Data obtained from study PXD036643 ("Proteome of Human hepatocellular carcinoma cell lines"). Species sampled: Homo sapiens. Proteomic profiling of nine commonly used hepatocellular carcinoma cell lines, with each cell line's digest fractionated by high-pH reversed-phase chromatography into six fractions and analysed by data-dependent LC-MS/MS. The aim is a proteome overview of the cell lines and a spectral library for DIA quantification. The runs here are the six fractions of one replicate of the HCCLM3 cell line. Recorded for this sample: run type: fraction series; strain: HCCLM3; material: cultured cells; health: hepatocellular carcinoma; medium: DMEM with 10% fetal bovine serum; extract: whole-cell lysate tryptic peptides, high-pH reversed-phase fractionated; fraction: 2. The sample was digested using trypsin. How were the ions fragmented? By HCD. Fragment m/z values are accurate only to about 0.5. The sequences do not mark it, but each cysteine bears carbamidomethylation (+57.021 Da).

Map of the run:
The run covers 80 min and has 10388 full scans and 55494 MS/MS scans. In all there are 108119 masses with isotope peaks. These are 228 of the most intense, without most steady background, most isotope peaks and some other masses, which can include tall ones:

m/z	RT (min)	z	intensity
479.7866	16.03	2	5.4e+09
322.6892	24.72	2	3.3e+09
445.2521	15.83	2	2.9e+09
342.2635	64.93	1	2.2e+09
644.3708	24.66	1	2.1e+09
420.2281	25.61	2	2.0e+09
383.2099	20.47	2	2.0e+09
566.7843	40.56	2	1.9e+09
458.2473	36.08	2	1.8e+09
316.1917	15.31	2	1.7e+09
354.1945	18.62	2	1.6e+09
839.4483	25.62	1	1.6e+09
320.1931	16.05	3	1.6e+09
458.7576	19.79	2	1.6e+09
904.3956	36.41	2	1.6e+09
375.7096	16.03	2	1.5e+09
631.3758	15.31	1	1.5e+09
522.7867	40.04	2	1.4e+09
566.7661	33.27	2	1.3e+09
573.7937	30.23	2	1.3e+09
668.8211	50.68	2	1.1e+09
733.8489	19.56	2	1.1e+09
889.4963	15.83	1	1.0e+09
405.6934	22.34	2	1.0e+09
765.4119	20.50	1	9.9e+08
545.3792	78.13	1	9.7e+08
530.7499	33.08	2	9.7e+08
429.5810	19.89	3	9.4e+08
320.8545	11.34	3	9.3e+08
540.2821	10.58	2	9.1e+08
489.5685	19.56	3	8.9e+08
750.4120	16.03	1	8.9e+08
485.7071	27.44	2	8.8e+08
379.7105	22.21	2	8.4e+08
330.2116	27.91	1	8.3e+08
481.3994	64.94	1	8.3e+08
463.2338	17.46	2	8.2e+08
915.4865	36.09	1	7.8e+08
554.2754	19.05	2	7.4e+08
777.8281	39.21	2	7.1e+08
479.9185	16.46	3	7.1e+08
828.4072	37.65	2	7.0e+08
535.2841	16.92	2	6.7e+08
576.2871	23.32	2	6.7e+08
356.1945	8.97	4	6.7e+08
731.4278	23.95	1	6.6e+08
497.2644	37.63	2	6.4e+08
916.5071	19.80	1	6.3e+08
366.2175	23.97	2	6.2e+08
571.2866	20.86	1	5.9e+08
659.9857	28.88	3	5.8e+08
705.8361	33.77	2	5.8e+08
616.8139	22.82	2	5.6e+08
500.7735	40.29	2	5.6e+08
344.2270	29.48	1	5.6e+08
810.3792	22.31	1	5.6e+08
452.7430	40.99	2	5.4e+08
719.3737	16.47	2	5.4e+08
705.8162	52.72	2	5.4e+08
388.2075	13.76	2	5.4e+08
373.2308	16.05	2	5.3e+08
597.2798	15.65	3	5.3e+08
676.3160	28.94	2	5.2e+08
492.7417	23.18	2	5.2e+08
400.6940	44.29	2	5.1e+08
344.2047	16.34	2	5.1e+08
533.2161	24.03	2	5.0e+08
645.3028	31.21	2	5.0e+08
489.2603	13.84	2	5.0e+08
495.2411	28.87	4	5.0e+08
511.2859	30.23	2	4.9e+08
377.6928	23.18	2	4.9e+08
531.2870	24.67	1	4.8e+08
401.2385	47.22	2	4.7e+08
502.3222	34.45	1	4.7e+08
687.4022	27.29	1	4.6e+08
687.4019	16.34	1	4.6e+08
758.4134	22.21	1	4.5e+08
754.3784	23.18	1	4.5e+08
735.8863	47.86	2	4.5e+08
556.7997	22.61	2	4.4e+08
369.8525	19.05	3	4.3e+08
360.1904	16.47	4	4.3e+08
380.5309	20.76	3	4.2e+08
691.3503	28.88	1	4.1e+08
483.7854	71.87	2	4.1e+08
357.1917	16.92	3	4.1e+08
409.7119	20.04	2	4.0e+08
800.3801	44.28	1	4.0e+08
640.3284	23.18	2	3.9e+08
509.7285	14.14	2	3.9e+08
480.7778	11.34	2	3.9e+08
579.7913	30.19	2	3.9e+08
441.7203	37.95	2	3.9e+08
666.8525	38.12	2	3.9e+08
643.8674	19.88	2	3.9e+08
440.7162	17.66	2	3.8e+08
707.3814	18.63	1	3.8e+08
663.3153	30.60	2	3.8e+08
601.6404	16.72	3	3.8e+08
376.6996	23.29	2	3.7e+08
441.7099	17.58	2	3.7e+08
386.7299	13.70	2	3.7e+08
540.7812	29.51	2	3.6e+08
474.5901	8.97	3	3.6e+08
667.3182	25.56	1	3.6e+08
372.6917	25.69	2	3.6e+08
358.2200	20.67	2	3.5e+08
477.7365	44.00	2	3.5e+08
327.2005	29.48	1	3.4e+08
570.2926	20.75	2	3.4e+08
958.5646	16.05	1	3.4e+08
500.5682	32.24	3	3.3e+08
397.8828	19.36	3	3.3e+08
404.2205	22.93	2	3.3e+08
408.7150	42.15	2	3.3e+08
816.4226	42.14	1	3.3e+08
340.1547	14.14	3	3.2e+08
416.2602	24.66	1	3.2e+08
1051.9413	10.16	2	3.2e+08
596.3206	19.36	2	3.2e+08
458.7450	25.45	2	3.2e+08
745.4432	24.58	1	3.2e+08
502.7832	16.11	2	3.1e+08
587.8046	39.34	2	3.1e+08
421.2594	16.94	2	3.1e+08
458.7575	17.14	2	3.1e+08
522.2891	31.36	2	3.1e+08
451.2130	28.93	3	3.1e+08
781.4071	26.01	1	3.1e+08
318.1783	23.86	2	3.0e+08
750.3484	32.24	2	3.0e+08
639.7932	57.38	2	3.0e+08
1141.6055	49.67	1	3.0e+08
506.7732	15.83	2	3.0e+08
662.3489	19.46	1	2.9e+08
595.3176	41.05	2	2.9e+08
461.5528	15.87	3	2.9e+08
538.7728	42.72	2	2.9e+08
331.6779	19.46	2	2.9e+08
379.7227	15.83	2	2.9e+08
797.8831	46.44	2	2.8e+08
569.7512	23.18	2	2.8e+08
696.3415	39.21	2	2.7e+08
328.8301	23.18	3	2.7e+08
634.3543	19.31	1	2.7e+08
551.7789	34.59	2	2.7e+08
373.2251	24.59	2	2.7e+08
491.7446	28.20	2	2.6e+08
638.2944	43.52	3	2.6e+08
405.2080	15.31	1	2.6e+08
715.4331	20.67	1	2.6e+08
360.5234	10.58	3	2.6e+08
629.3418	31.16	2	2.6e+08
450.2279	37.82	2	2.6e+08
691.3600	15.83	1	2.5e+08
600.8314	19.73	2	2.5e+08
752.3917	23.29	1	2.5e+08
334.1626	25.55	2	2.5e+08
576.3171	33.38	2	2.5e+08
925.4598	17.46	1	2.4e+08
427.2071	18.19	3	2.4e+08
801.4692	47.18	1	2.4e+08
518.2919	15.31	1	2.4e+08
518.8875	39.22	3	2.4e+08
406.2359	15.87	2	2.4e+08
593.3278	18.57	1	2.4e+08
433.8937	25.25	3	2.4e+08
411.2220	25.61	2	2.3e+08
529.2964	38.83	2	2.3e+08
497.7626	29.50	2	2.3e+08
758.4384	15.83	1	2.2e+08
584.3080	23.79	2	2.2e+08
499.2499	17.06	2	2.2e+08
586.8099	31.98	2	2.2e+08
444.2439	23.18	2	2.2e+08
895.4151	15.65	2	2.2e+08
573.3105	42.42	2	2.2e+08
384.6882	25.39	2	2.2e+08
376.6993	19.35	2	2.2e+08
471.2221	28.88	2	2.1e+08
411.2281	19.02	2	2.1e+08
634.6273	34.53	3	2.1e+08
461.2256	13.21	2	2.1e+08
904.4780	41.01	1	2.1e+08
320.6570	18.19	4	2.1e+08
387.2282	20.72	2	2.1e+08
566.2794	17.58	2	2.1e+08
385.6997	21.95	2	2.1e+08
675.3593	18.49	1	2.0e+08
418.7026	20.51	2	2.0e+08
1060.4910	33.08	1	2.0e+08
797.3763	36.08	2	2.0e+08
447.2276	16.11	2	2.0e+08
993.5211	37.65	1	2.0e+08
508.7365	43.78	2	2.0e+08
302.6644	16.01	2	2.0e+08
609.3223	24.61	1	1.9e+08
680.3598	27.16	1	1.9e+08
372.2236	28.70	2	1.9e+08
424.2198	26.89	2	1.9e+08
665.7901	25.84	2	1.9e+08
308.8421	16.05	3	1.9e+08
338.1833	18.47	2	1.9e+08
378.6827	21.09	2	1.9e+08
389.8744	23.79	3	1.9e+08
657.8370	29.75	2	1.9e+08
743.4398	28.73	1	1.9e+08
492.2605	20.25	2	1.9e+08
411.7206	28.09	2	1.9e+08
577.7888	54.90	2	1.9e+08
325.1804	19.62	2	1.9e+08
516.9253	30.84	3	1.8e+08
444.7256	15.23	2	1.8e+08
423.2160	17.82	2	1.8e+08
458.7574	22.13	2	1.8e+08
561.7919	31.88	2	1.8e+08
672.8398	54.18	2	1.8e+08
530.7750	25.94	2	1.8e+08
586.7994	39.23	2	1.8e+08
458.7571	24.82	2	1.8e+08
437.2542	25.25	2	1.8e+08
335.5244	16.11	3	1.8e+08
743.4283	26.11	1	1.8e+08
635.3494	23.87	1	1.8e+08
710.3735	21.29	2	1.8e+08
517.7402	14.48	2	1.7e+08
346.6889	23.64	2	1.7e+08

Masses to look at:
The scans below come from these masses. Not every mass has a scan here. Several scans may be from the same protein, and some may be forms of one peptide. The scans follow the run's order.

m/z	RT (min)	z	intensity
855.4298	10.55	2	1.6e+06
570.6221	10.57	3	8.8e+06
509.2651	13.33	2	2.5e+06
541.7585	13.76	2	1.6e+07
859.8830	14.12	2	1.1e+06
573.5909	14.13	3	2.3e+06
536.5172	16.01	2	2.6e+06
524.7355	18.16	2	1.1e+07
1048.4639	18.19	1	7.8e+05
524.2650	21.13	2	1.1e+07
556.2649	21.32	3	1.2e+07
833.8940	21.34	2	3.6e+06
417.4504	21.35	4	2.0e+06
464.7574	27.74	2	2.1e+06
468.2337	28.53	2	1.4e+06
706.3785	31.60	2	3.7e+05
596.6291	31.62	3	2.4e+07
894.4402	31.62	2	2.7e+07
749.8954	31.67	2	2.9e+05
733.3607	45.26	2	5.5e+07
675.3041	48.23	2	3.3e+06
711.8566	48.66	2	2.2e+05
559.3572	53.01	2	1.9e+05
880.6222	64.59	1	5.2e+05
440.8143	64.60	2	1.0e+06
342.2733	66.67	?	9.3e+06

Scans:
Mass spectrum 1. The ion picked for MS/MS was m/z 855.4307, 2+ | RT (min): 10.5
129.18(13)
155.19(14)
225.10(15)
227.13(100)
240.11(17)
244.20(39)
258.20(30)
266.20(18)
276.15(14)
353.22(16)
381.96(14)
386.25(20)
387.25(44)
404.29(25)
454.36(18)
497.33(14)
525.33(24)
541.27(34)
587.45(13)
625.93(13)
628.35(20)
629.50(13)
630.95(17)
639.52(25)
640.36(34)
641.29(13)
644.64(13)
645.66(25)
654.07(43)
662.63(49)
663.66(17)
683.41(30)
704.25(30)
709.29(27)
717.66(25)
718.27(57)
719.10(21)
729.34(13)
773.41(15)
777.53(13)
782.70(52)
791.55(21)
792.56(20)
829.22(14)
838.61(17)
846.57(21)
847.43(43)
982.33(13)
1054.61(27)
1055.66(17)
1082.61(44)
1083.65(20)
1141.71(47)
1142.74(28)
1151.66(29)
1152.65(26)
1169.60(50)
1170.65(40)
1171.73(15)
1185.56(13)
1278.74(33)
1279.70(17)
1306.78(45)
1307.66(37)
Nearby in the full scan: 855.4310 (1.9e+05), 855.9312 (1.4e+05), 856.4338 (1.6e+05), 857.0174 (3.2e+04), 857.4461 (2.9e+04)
Best match: SRPLATGPSSQSHQEK
Match confidence: secure, 99%
Explained peaks:
129.18 → y1-H2O
227.13 → b2-NH3
244.20 → b2
258.20 → y2-H2O
276.15 → y2
386.25 → y3-H2O
387.25 → y3-NH3
404.29 → y3
454.36 → b4
497.33 → a5
525.33 → b5
541.27 → y4
628.35 → y5
654.07 → b13++
683.41 → b7
782.70 → b15++
846.57 → prec-H2O++
1054.61 → a11
1082.61 → b11
1083.65 → b11 M+1
1151.66 → b12-H2O
1169.60 → b12
1170.65 → b12 M+1
1185.56 → y11
1306.78 → b13
1307.66 → b13 M+1

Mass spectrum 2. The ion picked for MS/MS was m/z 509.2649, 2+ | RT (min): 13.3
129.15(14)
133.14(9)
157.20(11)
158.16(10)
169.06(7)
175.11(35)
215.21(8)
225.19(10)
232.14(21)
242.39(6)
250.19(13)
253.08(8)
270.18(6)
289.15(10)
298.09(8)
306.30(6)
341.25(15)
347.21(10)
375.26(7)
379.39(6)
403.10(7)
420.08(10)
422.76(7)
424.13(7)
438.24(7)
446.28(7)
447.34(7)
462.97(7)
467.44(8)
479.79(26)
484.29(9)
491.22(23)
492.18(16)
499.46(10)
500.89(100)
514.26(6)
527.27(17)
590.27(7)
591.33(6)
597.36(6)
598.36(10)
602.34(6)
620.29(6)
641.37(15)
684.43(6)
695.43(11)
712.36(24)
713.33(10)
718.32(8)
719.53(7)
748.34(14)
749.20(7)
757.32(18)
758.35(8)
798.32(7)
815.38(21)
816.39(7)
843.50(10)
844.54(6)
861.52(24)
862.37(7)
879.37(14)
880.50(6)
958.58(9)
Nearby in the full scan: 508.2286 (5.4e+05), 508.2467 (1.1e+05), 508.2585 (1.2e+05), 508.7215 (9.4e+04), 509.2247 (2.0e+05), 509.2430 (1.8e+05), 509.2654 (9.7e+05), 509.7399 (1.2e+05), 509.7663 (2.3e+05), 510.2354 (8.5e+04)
Best match: RLQEANMR
Match confidence: secure, 99%
Explained peaks:
129.15 → a1
157.20 → y1-H2O
175.11 → y1
253.08 → b2-NH3
270.18 → b2
289.15 → y2-NH3
306.30 → y2
403.10 → y3-NH3
420.08 → y3
491.22 → y4
527.27 → b4
598.36 → b5
602.34 → y5-H2O
620.29 → y5
684.43 → a6
695.43 → b6-NH3
712.36 → b6
713.33 → b6 M+1
748.34 → y6
749.20 → y6 M+1
815.38 → a7
843.50 → b7
844.54 → b7 M+1
861.52 → y7
862.37 → y7 M+1

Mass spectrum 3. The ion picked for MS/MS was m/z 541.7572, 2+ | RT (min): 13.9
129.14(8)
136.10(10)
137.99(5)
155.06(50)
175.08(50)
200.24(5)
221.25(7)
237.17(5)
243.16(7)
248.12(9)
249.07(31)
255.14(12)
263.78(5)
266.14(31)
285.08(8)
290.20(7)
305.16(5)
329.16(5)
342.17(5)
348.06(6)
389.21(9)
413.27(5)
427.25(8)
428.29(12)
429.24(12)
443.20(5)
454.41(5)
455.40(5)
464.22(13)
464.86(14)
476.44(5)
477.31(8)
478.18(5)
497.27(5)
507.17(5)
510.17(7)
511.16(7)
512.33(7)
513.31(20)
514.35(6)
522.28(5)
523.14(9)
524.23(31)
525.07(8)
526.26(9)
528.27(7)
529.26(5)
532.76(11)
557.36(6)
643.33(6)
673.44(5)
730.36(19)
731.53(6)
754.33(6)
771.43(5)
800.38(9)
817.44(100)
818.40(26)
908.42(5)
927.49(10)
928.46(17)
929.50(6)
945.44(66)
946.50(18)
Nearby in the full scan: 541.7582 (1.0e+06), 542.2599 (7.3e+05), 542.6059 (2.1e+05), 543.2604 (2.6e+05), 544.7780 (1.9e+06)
Best match: HQSGFHVDR
Match confidence: secure, 99%
Explained peaks:
175.08 → y1
248.12 → b2-H2O
249.07 → b2-NH3
263.78 → y4++
266.14 → b2
290.20 → y2
389.21 → y3
464.22 → y8-H2O++
526.26 → y4
532.76 → prec-H2O++
557.36 → b5
673.44 → y5
730.36 → y6
731.53 → y6 M+1
800.38 → y7-NH3
817.44 → y7
818.40 → y7 M+1
908.42 → b8
927.49 → y8-H2O
928.46 → y8-NH3
929.50 → y8-NH3 M+1
945.44 → y8
946.50 → y8 M+1

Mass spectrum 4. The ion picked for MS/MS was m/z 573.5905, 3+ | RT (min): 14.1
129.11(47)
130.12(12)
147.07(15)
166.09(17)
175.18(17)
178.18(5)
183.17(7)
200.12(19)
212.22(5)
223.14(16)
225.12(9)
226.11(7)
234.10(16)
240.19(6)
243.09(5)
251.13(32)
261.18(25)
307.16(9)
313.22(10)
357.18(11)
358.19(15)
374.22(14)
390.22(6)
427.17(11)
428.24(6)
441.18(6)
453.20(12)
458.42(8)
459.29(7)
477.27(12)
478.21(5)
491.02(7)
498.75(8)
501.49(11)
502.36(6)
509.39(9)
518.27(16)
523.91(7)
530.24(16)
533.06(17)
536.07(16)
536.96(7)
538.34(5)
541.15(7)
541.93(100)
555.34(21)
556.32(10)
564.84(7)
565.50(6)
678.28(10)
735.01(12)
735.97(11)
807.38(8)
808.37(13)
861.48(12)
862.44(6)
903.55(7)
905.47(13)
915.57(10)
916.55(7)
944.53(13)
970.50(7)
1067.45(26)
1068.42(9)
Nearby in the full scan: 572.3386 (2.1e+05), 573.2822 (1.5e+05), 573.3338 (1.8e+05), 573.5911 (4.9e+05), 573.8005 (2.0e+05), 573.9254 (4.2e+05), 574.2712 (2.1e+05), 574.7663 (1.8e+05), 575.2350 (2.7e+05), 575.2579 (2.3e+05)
Best match: IHSGEKPYECPNCK
Match confidence: secure, 99%
Explained peaks:
129.11 → y1-H2O
147.07 → y1
223.14 → a2
251.13 → b2
307.16 → y2
518.27 → y4
536.07 → y13+++
678.28 → y5
735.01 → y12++
807.38 → y6
970.50 → y7
1067.45 → y8
1068.42 → y8 M+1

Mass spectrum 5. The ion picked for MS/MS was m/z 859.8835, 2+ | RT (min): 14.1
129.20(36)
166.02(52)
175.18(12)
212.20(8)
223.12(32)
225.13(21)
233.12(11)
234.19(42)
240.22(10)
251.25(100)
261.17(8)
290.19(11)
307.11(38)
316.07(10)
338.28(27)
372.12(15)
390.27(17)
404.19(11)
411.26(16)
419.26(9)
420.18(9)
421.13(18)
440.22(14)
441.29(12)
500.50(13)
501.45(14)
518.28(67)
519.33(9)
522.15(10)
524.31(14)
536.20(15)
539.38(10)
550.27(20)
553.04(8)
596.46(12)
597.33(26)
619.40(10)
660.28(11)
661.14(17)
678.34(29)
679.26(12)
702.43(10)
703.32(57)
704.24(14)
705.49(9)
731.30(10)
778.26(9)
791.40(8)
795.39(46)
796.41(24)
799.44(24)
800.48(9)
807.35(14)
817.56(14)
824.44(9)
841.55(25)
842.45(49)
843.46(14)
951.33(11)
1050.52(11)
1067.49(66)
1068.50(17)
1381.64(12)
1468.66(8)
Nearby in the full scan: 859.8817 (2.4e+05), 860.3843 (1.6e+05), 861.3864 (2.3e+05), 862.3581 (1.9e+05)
The same neutral mass as scan 4, in a different charge state and at about the same time. The peaks in common include that scan's b2, y2, y4, y5, y6 and y8.
Best match: IHSGEKPYECPNCK
Match confidence: secure, 99%
Explained peaks:
129.20 → y1-H2O
223.12 → a2
233.12 → b2-H2O
251.25 → b2
290.19 → y2-NH3
307.11 → y2
338.28 → b3
404.19 → y3-NH3
421.13 → y3
518.28 → y4
519.33 → y4 M+1
524.31 → b5
660.28 → y5-H2O
678.34 → y5
679.26 → y5 M+1
807.35 → y6
1067.49 → y8
1068.50 → y8 M+1
1381.64 → y11
1468.66 → y12

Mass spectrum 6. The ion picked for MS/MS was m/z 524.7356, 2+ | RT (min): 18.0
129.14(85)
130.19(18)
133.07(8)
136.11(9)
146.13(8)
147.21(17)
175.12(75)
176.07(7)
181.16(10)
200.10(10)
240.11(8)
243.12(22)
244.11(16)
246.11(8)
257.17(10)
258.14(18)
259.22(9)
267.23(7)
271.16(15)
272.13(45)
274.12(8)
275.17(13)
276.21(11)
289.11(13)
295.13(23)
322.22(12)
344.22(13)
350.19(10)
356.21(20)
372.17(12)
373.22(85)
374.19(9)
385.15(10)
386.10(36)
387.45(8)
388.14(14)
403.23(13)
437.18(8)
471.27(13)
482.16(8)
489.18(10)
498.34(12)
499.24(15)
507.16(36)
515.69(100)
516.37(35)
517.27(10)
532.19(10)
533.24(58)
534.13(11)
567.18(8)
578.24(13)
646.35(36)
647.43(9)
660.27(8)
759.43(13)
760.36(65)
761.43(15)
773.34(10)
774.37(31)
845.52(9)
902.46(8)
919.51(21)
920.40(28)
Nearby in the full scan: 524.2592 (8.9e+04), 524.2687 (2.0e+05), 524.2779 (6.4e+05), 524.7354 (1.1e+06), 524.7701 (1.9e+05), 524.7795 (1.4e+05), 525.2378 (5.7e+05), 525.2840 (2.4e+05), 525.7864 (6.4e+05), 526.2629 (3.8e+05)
Best match: QCNLCPTR
Match confidence: secure, 99%
Explained peaks:
175.12 → y1
258.14 → y2-H2O or y4-H2O++
267.23 → y4++
271.16 → b2-H2O
272.13 → b2-NH3
276.21 → y2
289.11 → b2
356.21 → y3-NH3
373.22 → y3
374.19 → y3 M+1
385.15 → b3-H2O
386.10 → b3-NH3
403.23 → b3
499.24 → b4-NH3
515.69 → prec-H2O++
533.24 → y4
534.13 → y4 M+1
646.35 → y5
647.43 → y5 M+1
760.36 → y6
761.43 → y6 M+1
773.34 → b6
920.40 → y7

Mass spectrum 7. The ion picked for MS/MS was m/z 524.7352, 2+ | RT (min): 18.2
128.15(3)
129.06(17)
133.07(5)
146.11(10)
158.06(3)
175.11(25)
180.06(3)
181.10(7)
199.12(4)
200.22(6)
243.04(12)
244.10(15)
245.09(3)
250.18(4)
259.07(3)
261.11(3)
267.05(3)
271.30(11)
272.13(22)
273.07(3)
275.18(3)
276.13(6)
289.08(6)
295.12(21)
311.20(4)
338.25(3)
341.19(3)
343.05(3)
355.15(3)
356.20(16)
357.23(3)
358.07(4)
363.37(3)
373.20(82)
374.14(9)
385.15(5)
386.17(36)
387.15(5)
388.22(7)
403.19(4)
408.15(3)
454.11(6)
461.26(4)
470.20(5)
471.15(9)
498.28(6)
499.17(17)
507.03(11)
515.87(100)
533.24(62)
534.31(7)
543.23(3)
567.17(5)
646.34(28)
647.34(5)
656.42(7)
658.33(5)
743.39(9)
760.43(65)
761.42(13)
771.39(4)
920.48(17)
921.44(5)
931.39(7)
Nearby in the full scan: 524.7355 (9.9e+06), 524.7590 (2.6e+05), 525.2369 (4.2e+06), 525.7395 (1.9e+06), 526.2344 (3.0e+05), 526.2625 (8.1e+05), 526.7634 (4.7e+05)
Same precursor as scan 6 and at about the same time. Shared peaks include scan 6's b3, y1, y2, y3, y4, y5, y6 and y7.
Best match: QCNLCPTR
Match confidence: secure, 99%
Explained peaks:
158.06 → y1-NH3
175.11 → y1
261.11 → a2
272.13 → b2-NH3
276.13 → y2
289.08 → b2
355.15 → y3-H2O
356.20 → y3-NH3
357.23 → y3-NH3 M+1
373.20 → y3
374.14 → y3 M+1
385.15 → b3-H2O
386.17 → b3-NH3
387.15 → b3-NH3 M+1
403.19 → b3
498.28 → b4-H2O
499.17 → b4-NH3
515.87 → prec-H2O++
533.24 → y4
534.31 → y4 M+1
646.34 → y5
647.34 → y5 M+1
658.33 → b5-H2O
743.39 → y6-NH3
760.43 → y6
761.42 → y6 M+1
920.48 → y7
921.44 → y7 M+1

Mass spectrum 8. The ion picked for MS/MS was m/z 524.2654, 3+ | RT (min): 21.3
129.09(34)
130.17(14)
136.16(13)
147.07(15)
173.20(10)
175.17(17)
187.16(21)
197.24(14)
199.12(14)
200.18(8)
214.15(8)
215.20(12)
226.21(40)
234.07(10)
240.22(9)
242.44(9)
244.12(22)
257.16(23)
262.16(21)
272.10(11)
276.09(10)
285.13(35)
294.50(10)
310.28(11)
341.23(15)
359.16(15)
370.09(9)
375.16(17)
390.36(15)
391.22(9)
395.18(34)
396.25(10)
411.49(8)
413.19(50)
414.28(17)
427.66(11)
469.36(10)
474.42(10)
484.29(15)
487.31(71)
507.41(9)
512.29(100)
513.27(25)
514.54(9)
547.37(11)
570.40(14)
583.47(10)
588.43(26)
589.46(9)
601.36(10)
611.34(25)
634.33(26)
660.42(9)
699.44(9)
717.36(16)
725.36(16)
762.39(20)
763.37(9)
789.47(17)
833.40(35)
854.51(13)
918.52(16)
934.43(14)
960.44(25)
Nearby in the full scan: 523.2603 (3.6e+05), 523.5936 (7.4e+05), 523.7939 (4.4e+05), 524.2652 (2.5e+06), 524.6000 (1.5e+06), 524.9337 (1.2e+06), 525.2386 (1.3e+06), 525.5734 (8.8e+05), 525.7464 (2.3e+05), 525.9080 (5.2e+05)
Best match: HFQVVNEETPKDK
Match confidence: secure, 99%
Explained peaks:
129.09 → y1-H2O
147.07 → y1
244.12 → y2-H2O or y4++
257.16 → a2
262.16 → y2
285.13 → b2
359.16 → y6++
390.36 → y3
395.18 → b3-H2O
396.25 → b3-H2O M+1
413.19 → b3
414.28 → b3 M+1
427.66 → b7++
487.31 → y4
512.29 → b4
513.27 → b4 M+1
588.43 → y5
589.46 → y5 M+1
611.34 → b5
717.36 → y6 or y12++
725.36 → b6
854.51 → b7
960.44 → y8

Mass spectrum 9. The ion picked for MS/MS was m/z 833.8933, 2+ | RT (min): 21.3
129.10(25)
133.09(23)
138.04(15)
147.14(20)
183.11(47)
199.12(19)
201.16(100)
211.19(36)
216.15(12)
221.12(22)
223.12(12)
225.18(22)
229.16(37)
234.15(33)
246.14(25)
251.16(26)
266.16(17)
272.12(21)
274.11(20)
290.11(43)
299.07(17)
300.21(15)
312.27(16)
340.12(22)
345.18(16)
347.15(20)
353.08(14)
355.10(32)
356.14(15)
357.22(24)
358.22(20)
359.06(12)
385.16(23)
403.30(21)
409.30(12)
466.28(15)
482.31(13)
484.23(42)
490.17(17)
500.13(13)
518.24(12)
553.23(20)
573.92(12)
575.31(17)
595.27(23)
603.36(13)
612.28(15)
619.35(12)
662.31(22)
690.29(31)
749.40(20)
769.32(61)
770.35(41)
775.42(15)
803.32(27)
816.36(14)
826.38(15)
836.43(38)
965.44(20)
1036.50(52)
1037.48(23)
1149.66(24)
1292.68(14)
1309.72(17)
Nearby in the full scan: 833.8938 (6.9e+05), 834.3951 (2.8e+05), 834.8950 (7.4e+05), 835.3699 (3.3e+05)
Best match: EVECLAESHQHLSK
Match confidence: secure, 99%
Explained peaks:
129.10 → y1-H2O
147.14 → y1
201.16 → a2
211.19 → b2-H2O
216.15 → y2-H2O
229.16 → b2
234.15 → y2
340.12 → b3-H2O
347.15 → y3
466.28 → y4-H2O
484.23 → y4
490.17 → a4
500.13 → b4-H2O
518.24 → b4
575.31 → y10++
595.27 → y5-NH3
603.36 → a5
612.28 → y5
749.40 → y6
769.32 → y13++
803.32 → a7
836.43 → y7
965.44 → y8
1036.50 → y9
1149.66 → y10
1309.72 → y11

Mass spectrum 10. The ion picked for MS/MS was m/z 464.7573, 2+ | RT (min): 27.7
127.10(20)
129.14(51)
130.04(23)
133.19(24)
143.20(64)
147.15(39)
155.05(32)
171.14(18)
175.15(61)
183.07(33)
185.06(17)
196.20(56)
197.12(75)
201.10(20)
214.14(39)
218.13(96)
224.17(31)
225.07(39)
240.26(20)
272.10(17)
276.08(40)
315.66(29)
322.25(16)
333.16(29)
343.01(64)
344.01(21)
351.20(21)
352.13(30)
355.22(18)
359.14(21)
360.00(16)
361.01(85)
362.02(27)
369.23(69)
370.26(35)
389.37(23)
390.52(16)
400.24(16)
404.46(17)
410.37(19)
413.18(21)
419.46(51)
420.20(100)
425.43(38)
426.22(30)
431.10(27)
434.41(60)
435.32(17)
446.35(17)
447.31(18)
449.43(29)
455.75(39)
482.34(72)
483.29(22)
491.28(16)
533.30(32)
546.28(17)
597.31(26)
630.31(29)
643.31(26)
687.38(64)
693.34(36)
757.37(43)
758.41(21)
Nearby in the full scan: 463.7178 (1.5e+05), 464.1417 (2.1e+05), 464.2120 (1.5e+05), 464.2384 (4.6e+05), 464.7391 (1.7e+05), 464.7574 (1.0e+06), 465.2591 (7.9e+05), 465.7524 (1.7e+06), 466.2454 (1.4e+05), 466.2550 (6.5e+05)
Best match: QLGPISDAK
Match confidence: secure, 99%
Explained peaks:
129.14 → y1-H2O
147.15 → y1
201.10 → y2-NH3
214.14 → a2
218.13 → y2
224.17 → b2-H2O
315.66 → y6++
333.16 → y3
420.20 → y4
455.75 → prec-H2O++
491.28 → b5-H2O
533.30 → y5
630.31 → y6
687.38 → y7

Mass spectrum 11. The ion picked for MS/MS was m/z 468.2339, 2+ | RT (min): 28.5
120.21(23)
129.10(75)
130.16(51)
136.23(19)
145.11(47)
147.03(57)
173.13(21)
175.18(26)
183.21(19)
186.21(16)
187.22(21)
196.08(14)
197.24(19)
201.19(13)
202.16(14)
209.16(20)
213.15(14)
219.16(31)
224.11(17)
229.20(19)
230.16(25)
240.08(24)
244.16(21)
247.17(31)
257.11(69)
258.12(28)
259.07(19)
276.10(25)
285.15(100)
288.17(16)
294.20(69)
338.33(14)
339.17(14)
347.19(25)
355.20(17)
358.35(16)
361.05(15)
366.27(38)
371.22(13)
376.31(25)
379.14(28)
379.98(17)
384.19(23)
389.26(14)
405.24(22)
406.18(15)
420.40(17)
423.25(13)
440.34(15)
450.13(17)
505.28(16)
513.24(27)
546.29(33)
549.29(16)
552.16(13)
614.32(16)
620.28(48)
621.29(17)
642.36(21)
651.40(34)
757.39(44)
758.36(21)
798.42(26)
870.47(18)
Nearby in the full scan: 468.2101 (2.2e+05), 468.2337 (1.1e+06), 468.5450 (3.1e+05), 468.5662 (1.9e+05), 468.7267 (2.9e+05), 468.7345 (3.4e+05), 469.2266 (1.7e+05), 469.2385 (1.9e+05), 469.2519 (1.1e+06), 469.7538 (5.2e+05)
Best match: QRDLEM[+15.9949]K
Match confidence: probable, 95%
Explained peaks:
129.10 → y1-H2O
147.03 → y1
257.11 → a2
276.10 → y2-H2O
285.15 → b2
294.20 → y2
423.25 → y3
513.24 → b4
642.36 → b5
651.40 → y5

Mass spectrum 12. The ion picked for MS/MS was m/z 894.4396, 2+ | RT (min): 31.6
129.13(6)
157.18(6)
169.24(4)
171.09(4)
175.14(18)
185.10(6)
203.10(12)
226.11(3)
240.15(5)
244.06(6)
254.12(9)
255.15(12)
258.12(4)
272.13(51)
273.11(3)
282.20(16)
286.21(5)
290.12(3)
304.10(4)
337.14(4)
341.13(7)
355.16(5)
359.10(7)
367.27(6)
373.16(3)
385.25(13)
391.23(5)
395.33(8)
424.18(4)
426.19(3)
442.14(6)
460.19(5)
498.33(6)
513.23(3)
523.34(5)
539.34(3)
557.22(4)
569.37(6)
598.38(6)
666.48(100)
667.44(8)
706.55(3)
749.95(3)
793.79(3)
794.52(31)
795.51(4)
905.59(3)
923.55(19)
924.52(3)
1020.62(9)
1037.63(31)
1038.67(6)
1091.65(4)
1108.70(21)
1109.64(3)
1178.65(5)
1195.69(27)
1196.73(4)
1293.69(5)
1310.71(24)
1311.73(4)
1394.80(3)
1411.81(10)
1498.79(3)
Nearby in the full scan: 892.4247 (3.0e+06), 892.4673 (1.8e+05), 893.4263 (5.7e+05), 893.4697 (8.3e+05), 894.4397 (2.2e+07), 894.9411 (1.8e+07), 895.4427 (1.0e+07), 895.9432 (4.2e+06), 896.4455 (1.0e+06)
Best match: DSSSTDSANEKPALIPR
Match confidence: secure, 99%
Explained peaks:
157.18 → y1-H2O
175.14 → y1
185.10 → b2-H2O
203.10 → b2
254.12 → y2-H2O
255.15 → y2-NH3
272.13 → y2 or b3-H2O
290.12 → b3
359.10 → b4-H2O
367.27 → y3-H2O
385.25 → y3
460.19 → b5-H2O
498.33 → y4
569.37 → y5
598.38 → y11++
666.48 → y6
667.44 → y6 M+1
706.55 → y13++
794.52 → y7
795.51 → y7 M+1
905.59 → y8-H2O
923.55 → y8
924.52 → y8 M+1
1020.62 → y9-NH3
1037.63 → y9
1038.67 → y9 M+1
1091.65 → y10-NH3
1108.70 → y10
1109.64 → y10 M+1
1178.65 → y11-NH3
1195.69 → y11
1196.73 → y11 M+1
1293.69 → y12-NH3
1310.71 → y12
1311.73 → y12 M+1
1394.80 → y13-NH3
1411.81 → y13

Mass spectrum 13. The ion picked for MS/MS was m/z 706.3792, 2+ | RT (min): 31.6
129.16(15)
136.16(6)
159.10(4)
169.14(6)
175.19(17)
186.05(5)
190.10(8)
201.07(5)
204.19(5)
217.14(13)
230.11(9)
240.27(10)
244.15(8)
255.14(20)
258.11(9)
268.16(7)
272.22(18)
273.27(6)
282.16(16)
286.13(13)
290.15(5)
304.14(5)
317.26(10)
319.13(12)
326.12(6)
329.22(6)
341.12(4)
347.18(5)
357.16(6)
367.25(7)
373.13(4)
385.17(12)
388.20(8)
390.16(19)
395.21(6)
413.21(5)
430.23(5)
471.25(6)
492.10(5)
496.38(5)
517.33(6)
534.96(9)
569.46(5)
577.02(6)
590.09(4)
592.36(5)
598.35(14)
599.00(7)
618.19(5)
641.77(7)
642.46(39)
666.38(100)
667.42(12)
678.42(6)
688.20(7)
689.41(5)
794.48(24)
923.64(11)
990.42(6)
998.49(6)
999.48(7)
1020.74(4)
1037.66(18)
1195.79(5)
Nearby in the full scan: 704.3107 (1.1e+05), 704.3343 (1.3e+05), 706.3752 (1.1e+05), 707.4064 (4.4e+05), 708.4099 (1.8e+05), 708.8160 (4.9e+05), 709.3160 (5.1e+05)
Relative to scan 12, the neutral mass is about 376.12 Da lighter. The two peak together, so the shorter may have broken off the longer in the ion source. Recurring here: scan 12's y3, y5, y6, y7, y8, y9, y11 and y11++.
Best match: TDSANEKPALIPR
Match confidence: secure, 99%
Explained peaks:
175.19 → y1
217.14 → b2
255.14 → y2-NH3
272.22 → y2
286.13 → b3-H2O
304.14 → b3
347.18 → a4
357.16 → b4-H2O
367.25 → y3-H2O
385.17 → y3
471.25 → b5-H2O
569.46 → y5
598.35 → y11++
618.19 → b6
666.38 → y6
667.42 → y6 M+1
794.48 → y7
923.64 → y8
1037.66 → y9
1195.79 → y11

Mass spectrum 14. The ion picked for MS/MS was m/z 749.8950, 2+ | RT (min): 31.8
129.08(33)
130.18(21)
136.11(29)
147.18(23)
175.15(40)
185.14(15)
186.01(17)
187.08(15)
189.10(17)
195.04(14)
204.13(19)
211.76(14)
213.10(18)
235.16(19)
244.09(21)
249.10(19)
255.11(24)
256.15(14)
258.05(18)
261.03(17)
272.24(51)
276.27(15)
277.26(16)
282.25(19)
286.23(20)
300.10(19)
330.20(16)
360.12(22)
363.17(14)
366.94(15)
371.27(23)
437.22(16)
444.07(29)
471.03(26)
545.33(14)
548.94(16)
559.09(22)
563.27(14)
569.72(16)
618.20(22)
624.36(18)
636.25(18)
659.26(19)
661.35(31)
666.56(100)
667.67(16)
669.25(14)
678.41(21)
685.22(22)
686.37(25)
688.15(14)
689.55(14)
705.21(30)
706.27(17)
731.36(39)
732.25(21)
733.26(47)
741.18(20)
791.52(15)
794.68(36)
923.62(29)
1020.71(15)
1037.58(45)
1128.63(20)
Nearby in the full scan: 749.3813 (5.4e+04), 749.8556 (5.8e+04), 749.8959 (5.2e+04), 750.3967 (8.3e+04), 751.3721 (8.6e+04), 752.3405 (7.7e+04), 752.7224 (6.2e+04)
Against scan 13, this peptide measures about 87.03 Da heavier. The peaks in common include scan 13's y1, y2, y6, y7, y8 and y9. Shifted by that mass: that scan's b6 to 705.21 (b7 here).
Best match: STDSANEKPALIPR
Match confidence: secure, 99%
Explained peaks:
175.15 → y1
189.10 → b2
255.11 → y2-NH3
272.24 → y2
276.27 → a3
286.23 → b3-H2O
363.17 → a4
444.07 → b5-H2O
666.56 → y6
667.67 → y6 M+1
705.21 → b7
706.27 → b7 M+1
741.18 → prec-H2O++
794.68 → y7
923.62 → y8
1037.58 → y9

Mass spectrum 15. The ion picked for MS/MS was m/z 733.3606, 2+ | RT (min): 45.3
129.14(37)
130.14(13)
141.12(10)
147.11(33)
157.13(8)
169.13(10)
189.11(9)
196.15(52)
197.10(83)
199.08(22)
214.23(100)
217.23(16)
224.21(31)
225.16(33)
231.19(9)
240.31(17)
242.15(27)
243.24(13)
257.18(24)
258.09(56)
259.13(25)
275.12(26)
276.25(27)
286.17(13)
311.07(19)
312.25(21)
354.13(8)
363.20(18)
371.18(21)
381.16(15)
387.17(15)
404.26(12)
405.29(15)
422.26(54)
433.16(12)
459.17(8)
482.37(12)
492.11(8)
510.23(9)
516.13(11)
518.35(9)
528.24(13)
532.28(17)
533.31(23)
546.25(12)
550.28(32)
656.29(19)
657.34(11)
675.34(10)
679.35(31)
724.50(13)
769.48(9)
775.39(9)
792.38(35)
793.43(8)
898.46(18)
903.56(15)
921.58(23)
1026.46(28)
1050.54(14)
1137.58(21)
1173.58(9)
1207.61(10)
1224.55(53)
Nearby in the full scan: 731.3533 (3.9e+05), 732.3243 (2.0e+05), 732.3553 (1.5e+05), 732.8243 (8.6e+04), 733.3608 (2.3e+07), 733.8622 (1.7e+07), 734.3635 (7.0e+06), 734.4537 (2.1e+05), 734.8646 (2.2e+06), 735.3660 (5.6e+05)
Best match: QLSSEELEQFQK
Match confidence: secure, 99%
Explained peaks:
129.14 → y1-H2O
147.11 → y1
214.23 → a2
224.21 → b2-H2O
225.16 → b2-NH3
242.15 → b2
257.18 → y2-H2O
275.12 → y2
311.07 → b3-H2O
312.25 → b3-NH3
404.26 → y3-H2O
422.26 → y3
528.24 → b5-NH3
532.28 → y4-H2O
533.31 → y4-NH3
550.28 → y4
656.29 → b6-H2O
679.35 → y5
724.50 → prec-H2O++
775.39 → y6-NH3
792.38 → y6
793.43 → y6 M+1
898.46 → b8-H2O
921.58 → y7
1026.46 → b9-H2O
1050.54 → y8
1137.58 → y9
1173.58 → b10-H2O
1224.55 → y10

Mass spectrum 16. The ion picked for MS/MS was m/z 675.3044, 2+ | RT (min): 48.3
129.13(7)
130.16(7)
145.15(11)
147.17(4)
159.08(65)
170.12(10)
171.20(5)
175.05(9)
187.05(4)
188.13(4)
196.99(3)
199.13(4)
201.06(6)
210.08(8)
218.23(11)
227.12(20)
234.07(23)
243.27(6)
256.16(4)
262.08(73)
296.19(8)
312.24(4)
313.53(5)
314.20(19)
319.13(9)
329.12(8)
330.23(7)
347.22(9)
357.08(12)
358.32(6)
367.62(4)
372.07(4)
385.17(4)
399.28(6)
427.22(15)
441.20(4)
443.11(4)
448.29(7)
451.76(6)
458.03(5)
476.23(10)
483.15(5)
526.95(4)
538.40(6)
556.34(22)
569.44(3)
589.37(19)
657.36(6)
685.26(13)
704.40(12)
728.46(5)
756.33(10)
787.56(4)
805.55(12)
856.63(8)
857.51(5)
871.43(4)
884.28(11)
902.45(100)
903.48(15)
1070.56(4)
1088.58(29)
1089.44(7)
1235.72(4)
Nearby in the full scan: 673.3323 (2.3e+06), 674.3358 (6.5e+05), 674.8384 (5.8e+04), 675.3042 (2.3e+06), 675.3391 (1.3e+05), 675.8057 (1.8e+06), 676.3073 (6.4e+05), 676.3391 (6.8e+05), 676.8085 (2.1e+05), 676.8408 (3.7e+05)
Best match: TCWPTDLEEAK
Match confidence: secure, 99%
Explained peaks:
129.13 → y1-H2O
147.17 → y1
159.08 → imm W
218.23 → y2
234.07 → a2
262.08 → b2
347.22 → y3
448.29 → b3
451.76 → y8++
476.23 → y4
589.37 → y5
704.40 → y6
787.56 → y7-H2O
805.55 → y7
902.45 → y8
903.48 → y8 M+1
1070.56 → y9-H2O
1088.58 → y9
1089.44 → y9 M+1

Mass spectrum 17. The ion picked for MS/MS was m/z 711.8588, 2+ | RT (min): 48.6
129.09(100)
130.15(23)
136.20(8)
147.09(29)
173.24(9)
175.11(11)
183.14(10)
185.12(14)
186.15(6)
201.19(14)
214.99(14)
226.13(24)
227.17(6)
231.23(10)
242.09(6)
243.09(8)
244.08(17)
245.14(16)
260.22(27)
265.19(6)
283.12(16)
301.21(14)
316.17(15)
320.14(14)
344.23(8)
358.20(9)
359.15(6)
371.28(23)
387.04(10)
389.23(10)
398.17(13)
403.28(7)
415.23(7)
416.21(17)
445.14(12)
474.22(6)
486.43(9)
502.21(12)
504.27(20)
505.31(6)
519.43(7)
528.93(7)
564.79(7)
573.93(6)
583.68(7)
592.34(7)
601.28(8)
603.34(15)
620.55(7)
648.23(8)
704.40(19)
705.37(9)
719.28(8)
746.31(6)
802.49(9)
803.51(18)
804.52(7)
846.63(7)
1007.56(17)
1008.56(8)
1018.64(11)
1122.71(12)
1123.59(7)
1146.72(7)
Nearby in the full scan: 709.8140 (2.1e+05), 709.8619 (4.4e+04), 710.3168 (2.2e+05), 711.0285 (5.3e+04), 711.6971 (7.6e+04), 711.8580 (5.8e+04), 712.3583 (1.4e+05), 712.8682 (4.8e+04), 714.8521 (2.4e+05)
Best match: GDKDGFVTVDELK
Match confidence: secure, 99%
Explained peaks:
129.09 → y1-H2O
147.09 → y1
260.22 → y2
283.12 → b3-H2O
301.21 → b3
371.28 → y3-H2O
389.23 → y3
398.17 → b4-H2O
416.21 → b4
445.14 → a5
504.27 → y4
505.31 → y4 M+1
592.34 → a6
603.34 → y5
704.40 → y6
705.37 → y6 M+1
719.28 → b7
802.49 → b8-H2O
803.51 → y7
804.52 → y7 M+1
1007.56 → y9
1008.56 → y9 M+1
1122.71 → y10
1123.59 → y10 M+1

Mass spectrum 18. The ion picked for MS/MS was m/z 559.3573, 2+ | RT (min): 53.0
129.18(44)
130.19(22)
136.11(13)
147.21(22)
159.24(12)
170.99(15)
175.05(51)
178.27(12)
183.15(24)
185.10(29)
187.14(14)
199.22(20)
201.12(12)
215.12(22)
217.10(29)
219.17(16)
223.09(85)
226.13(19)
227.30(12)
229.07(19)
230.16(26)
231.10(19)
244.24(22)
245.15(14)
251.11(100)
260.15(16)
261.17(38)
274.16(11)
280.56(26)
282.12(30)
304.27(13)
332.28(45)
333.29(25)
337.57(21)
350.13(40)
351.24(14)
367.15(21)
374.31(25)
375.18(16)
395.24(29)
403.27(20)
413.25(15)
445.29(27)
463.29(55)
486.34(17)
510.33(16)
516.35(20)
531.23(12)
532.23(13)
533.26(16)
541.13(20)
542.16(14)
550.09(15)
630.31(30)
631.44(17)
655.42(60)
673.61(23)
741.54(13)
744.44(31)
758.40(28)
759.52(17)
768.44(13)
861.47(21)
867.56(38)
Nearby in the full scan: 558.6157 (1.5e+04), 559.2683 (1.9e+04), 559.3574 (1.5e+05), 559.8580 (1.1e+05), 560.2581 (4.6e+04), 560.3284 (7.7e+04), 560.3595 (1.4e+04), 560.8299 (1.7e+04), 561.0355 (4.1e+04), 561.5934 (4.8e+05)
Best match: HLVLPIALNK
Match confidence: secure, 99%
Explained peaks:
129.18 → y1-H2O
147.21 → y1
223.09 → a2
251.11 → b2
261.17 → y2
332.28 → b3-H2O
350.13 → b3
374.31 → y3
445.29 → y4 or b4-H2O
463.29 → b4
655.42 → y6
744.44 → b7
768.44 → y7
867.56 → y8

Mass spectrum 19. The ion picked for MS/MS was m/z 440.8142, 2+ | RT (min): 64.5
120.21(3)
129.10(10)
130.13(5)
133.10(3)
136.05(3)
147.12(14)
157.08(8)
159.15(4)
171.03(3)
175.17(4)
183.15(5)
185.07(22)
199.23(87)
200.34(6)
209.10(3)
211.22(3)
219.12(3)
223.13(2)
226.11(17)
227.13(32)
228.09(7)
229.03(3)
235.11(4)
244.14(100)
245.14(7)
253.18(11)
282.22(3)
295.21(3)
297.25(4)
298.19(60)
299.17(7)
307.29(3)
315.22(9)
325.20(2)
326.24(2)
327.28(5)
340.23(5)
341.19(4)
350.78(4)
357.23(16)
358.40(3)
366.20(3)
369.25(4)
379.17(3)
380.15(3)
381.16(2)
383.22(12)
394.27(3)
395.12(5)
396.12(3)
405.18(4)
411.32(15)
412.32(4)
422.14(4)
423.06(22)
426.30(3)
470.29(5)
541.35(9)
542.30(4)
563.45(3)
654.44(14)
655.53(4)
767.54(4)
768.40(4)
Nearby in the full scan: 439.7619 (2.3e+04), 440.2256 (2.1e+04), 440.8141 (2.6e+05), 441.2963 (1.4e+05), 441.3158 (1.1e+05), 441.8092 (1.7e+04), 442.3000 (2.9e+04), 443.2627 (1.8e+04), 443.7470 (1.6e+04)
Best match: LLLAIIPK
Match confidence: secure, 99%
Explained peaks:
129.10 → y1-H2O
147.12 → y1
199.23 → a2
209.10 → b2-H2O
226.11 → y2-H2O
227.13 → b2
244.14 → y2
357.23 → y3
358.40 → y3 M+1
411.32 → b4
412.32 → b4 M+1
470.29 → y4
541.35 → y5
542.30 → y5 M+1
654.44 → y6
655.53 → y6 M+1
767.54 → y7

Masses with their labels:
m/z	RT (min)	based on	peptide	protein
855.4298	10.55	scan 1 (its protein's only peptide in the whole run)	SRPLATGPSSQSHQEK	UIMC1 (rests on one peptide)
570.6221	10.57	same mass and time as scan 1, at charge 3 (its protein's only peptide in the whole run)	SRPLATGPSSQSHQEK	UIMC1 (rests on one peptide)
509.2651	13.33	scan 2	RLQEANMR	RABGAP1
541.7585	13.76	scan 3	HQSGFHVDR	IARS1
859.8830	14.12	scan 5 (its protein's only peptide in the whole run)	IHSGEKPYECPNCK	ZEB1 (or a close relative) (rests on one peptide)
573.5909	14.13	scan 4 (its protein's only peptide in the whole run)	IHSGEKPYECPNCK	ZEB1 (or a close relative) (rests on one peptide)
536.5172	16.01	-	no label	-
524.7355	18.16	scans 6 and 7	QCNLCPTR	SPATS2L
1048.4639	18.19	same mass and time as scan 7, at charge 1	QCNLCPTR	SPATS2L
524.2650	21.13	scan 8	HFQVVNEETPKDK	RABGAP1
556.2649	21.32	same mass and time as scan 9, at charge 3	EVECLAESHQHLSK	CHD4 (or a close relative)
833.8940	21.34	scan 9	EVECLAESHQHLSK	CHD4 (or a close relative)
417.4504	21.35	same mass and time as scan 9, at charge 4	EVECLAESHQHLSK	CHD4 (or a close relative)
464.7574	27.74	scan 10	QLGPISDAK	INTS14
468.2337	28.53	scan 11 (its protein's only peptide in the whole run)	QRDLEM[+15.9949]K	GAS7 (rests on one peptide)
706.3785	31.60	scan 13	TDSANEKPALIPR	SPATS2L
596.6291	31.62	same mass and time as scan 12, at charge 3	DSSSTDSANEKPALIPR	SPATS2L
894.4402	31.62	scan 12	DSSSTDSANEKPALIPR	SPATS2L
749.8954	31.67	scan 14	STDSANEKPALIPR	SPATS2L
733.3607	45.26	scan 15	QLSSEELEQFQK	IARS1
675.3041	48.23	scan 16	TCWPTDLEEAK	XPO5
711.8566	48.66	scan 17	GDKDGFVTVDELK	CALU
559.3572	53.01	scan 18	HLVLPIALNK	INTS14
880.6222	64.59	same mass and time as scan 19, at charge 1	LLLAIIPK	XPO5
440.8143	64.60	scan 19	LLLAIIPK	XPO5
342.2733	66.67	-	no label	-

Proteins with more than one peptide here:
- Scans 2 and 8: 2 peptides of Rab GTPase-activating protein 1 (RABGAP1, Q9Y3P9). These scans cover residues 391-403 and 844-851 of its 1069 residues.
- Scans 3 and 15: 2 peptides of Isoleucine--tRNA ligase, cytoplasmic (IARS1, P41252). These scans cover residues 73-81 and 918-929 of its 1262 residues.
- Scans 6, 7, 12, 13 and 14: 4 peptides of SPATS2-like protein (SPATS2L, Q9NUQ6). These scans cover residues 114-130 and 532-539 of its 558 residues.
- Scans 10 and 18: 2 peptides of Integrator complex subunit 14 (INTS14, Q96SY0). These scans cover residues 271-280 and 368-376 of its 518 residues.
- Scans 16 and 19: 2 peptides of Exportin-5 (XPO5, Q9HAV4). These scans cover residues 389-396 and 735-745 of its 1204 residues.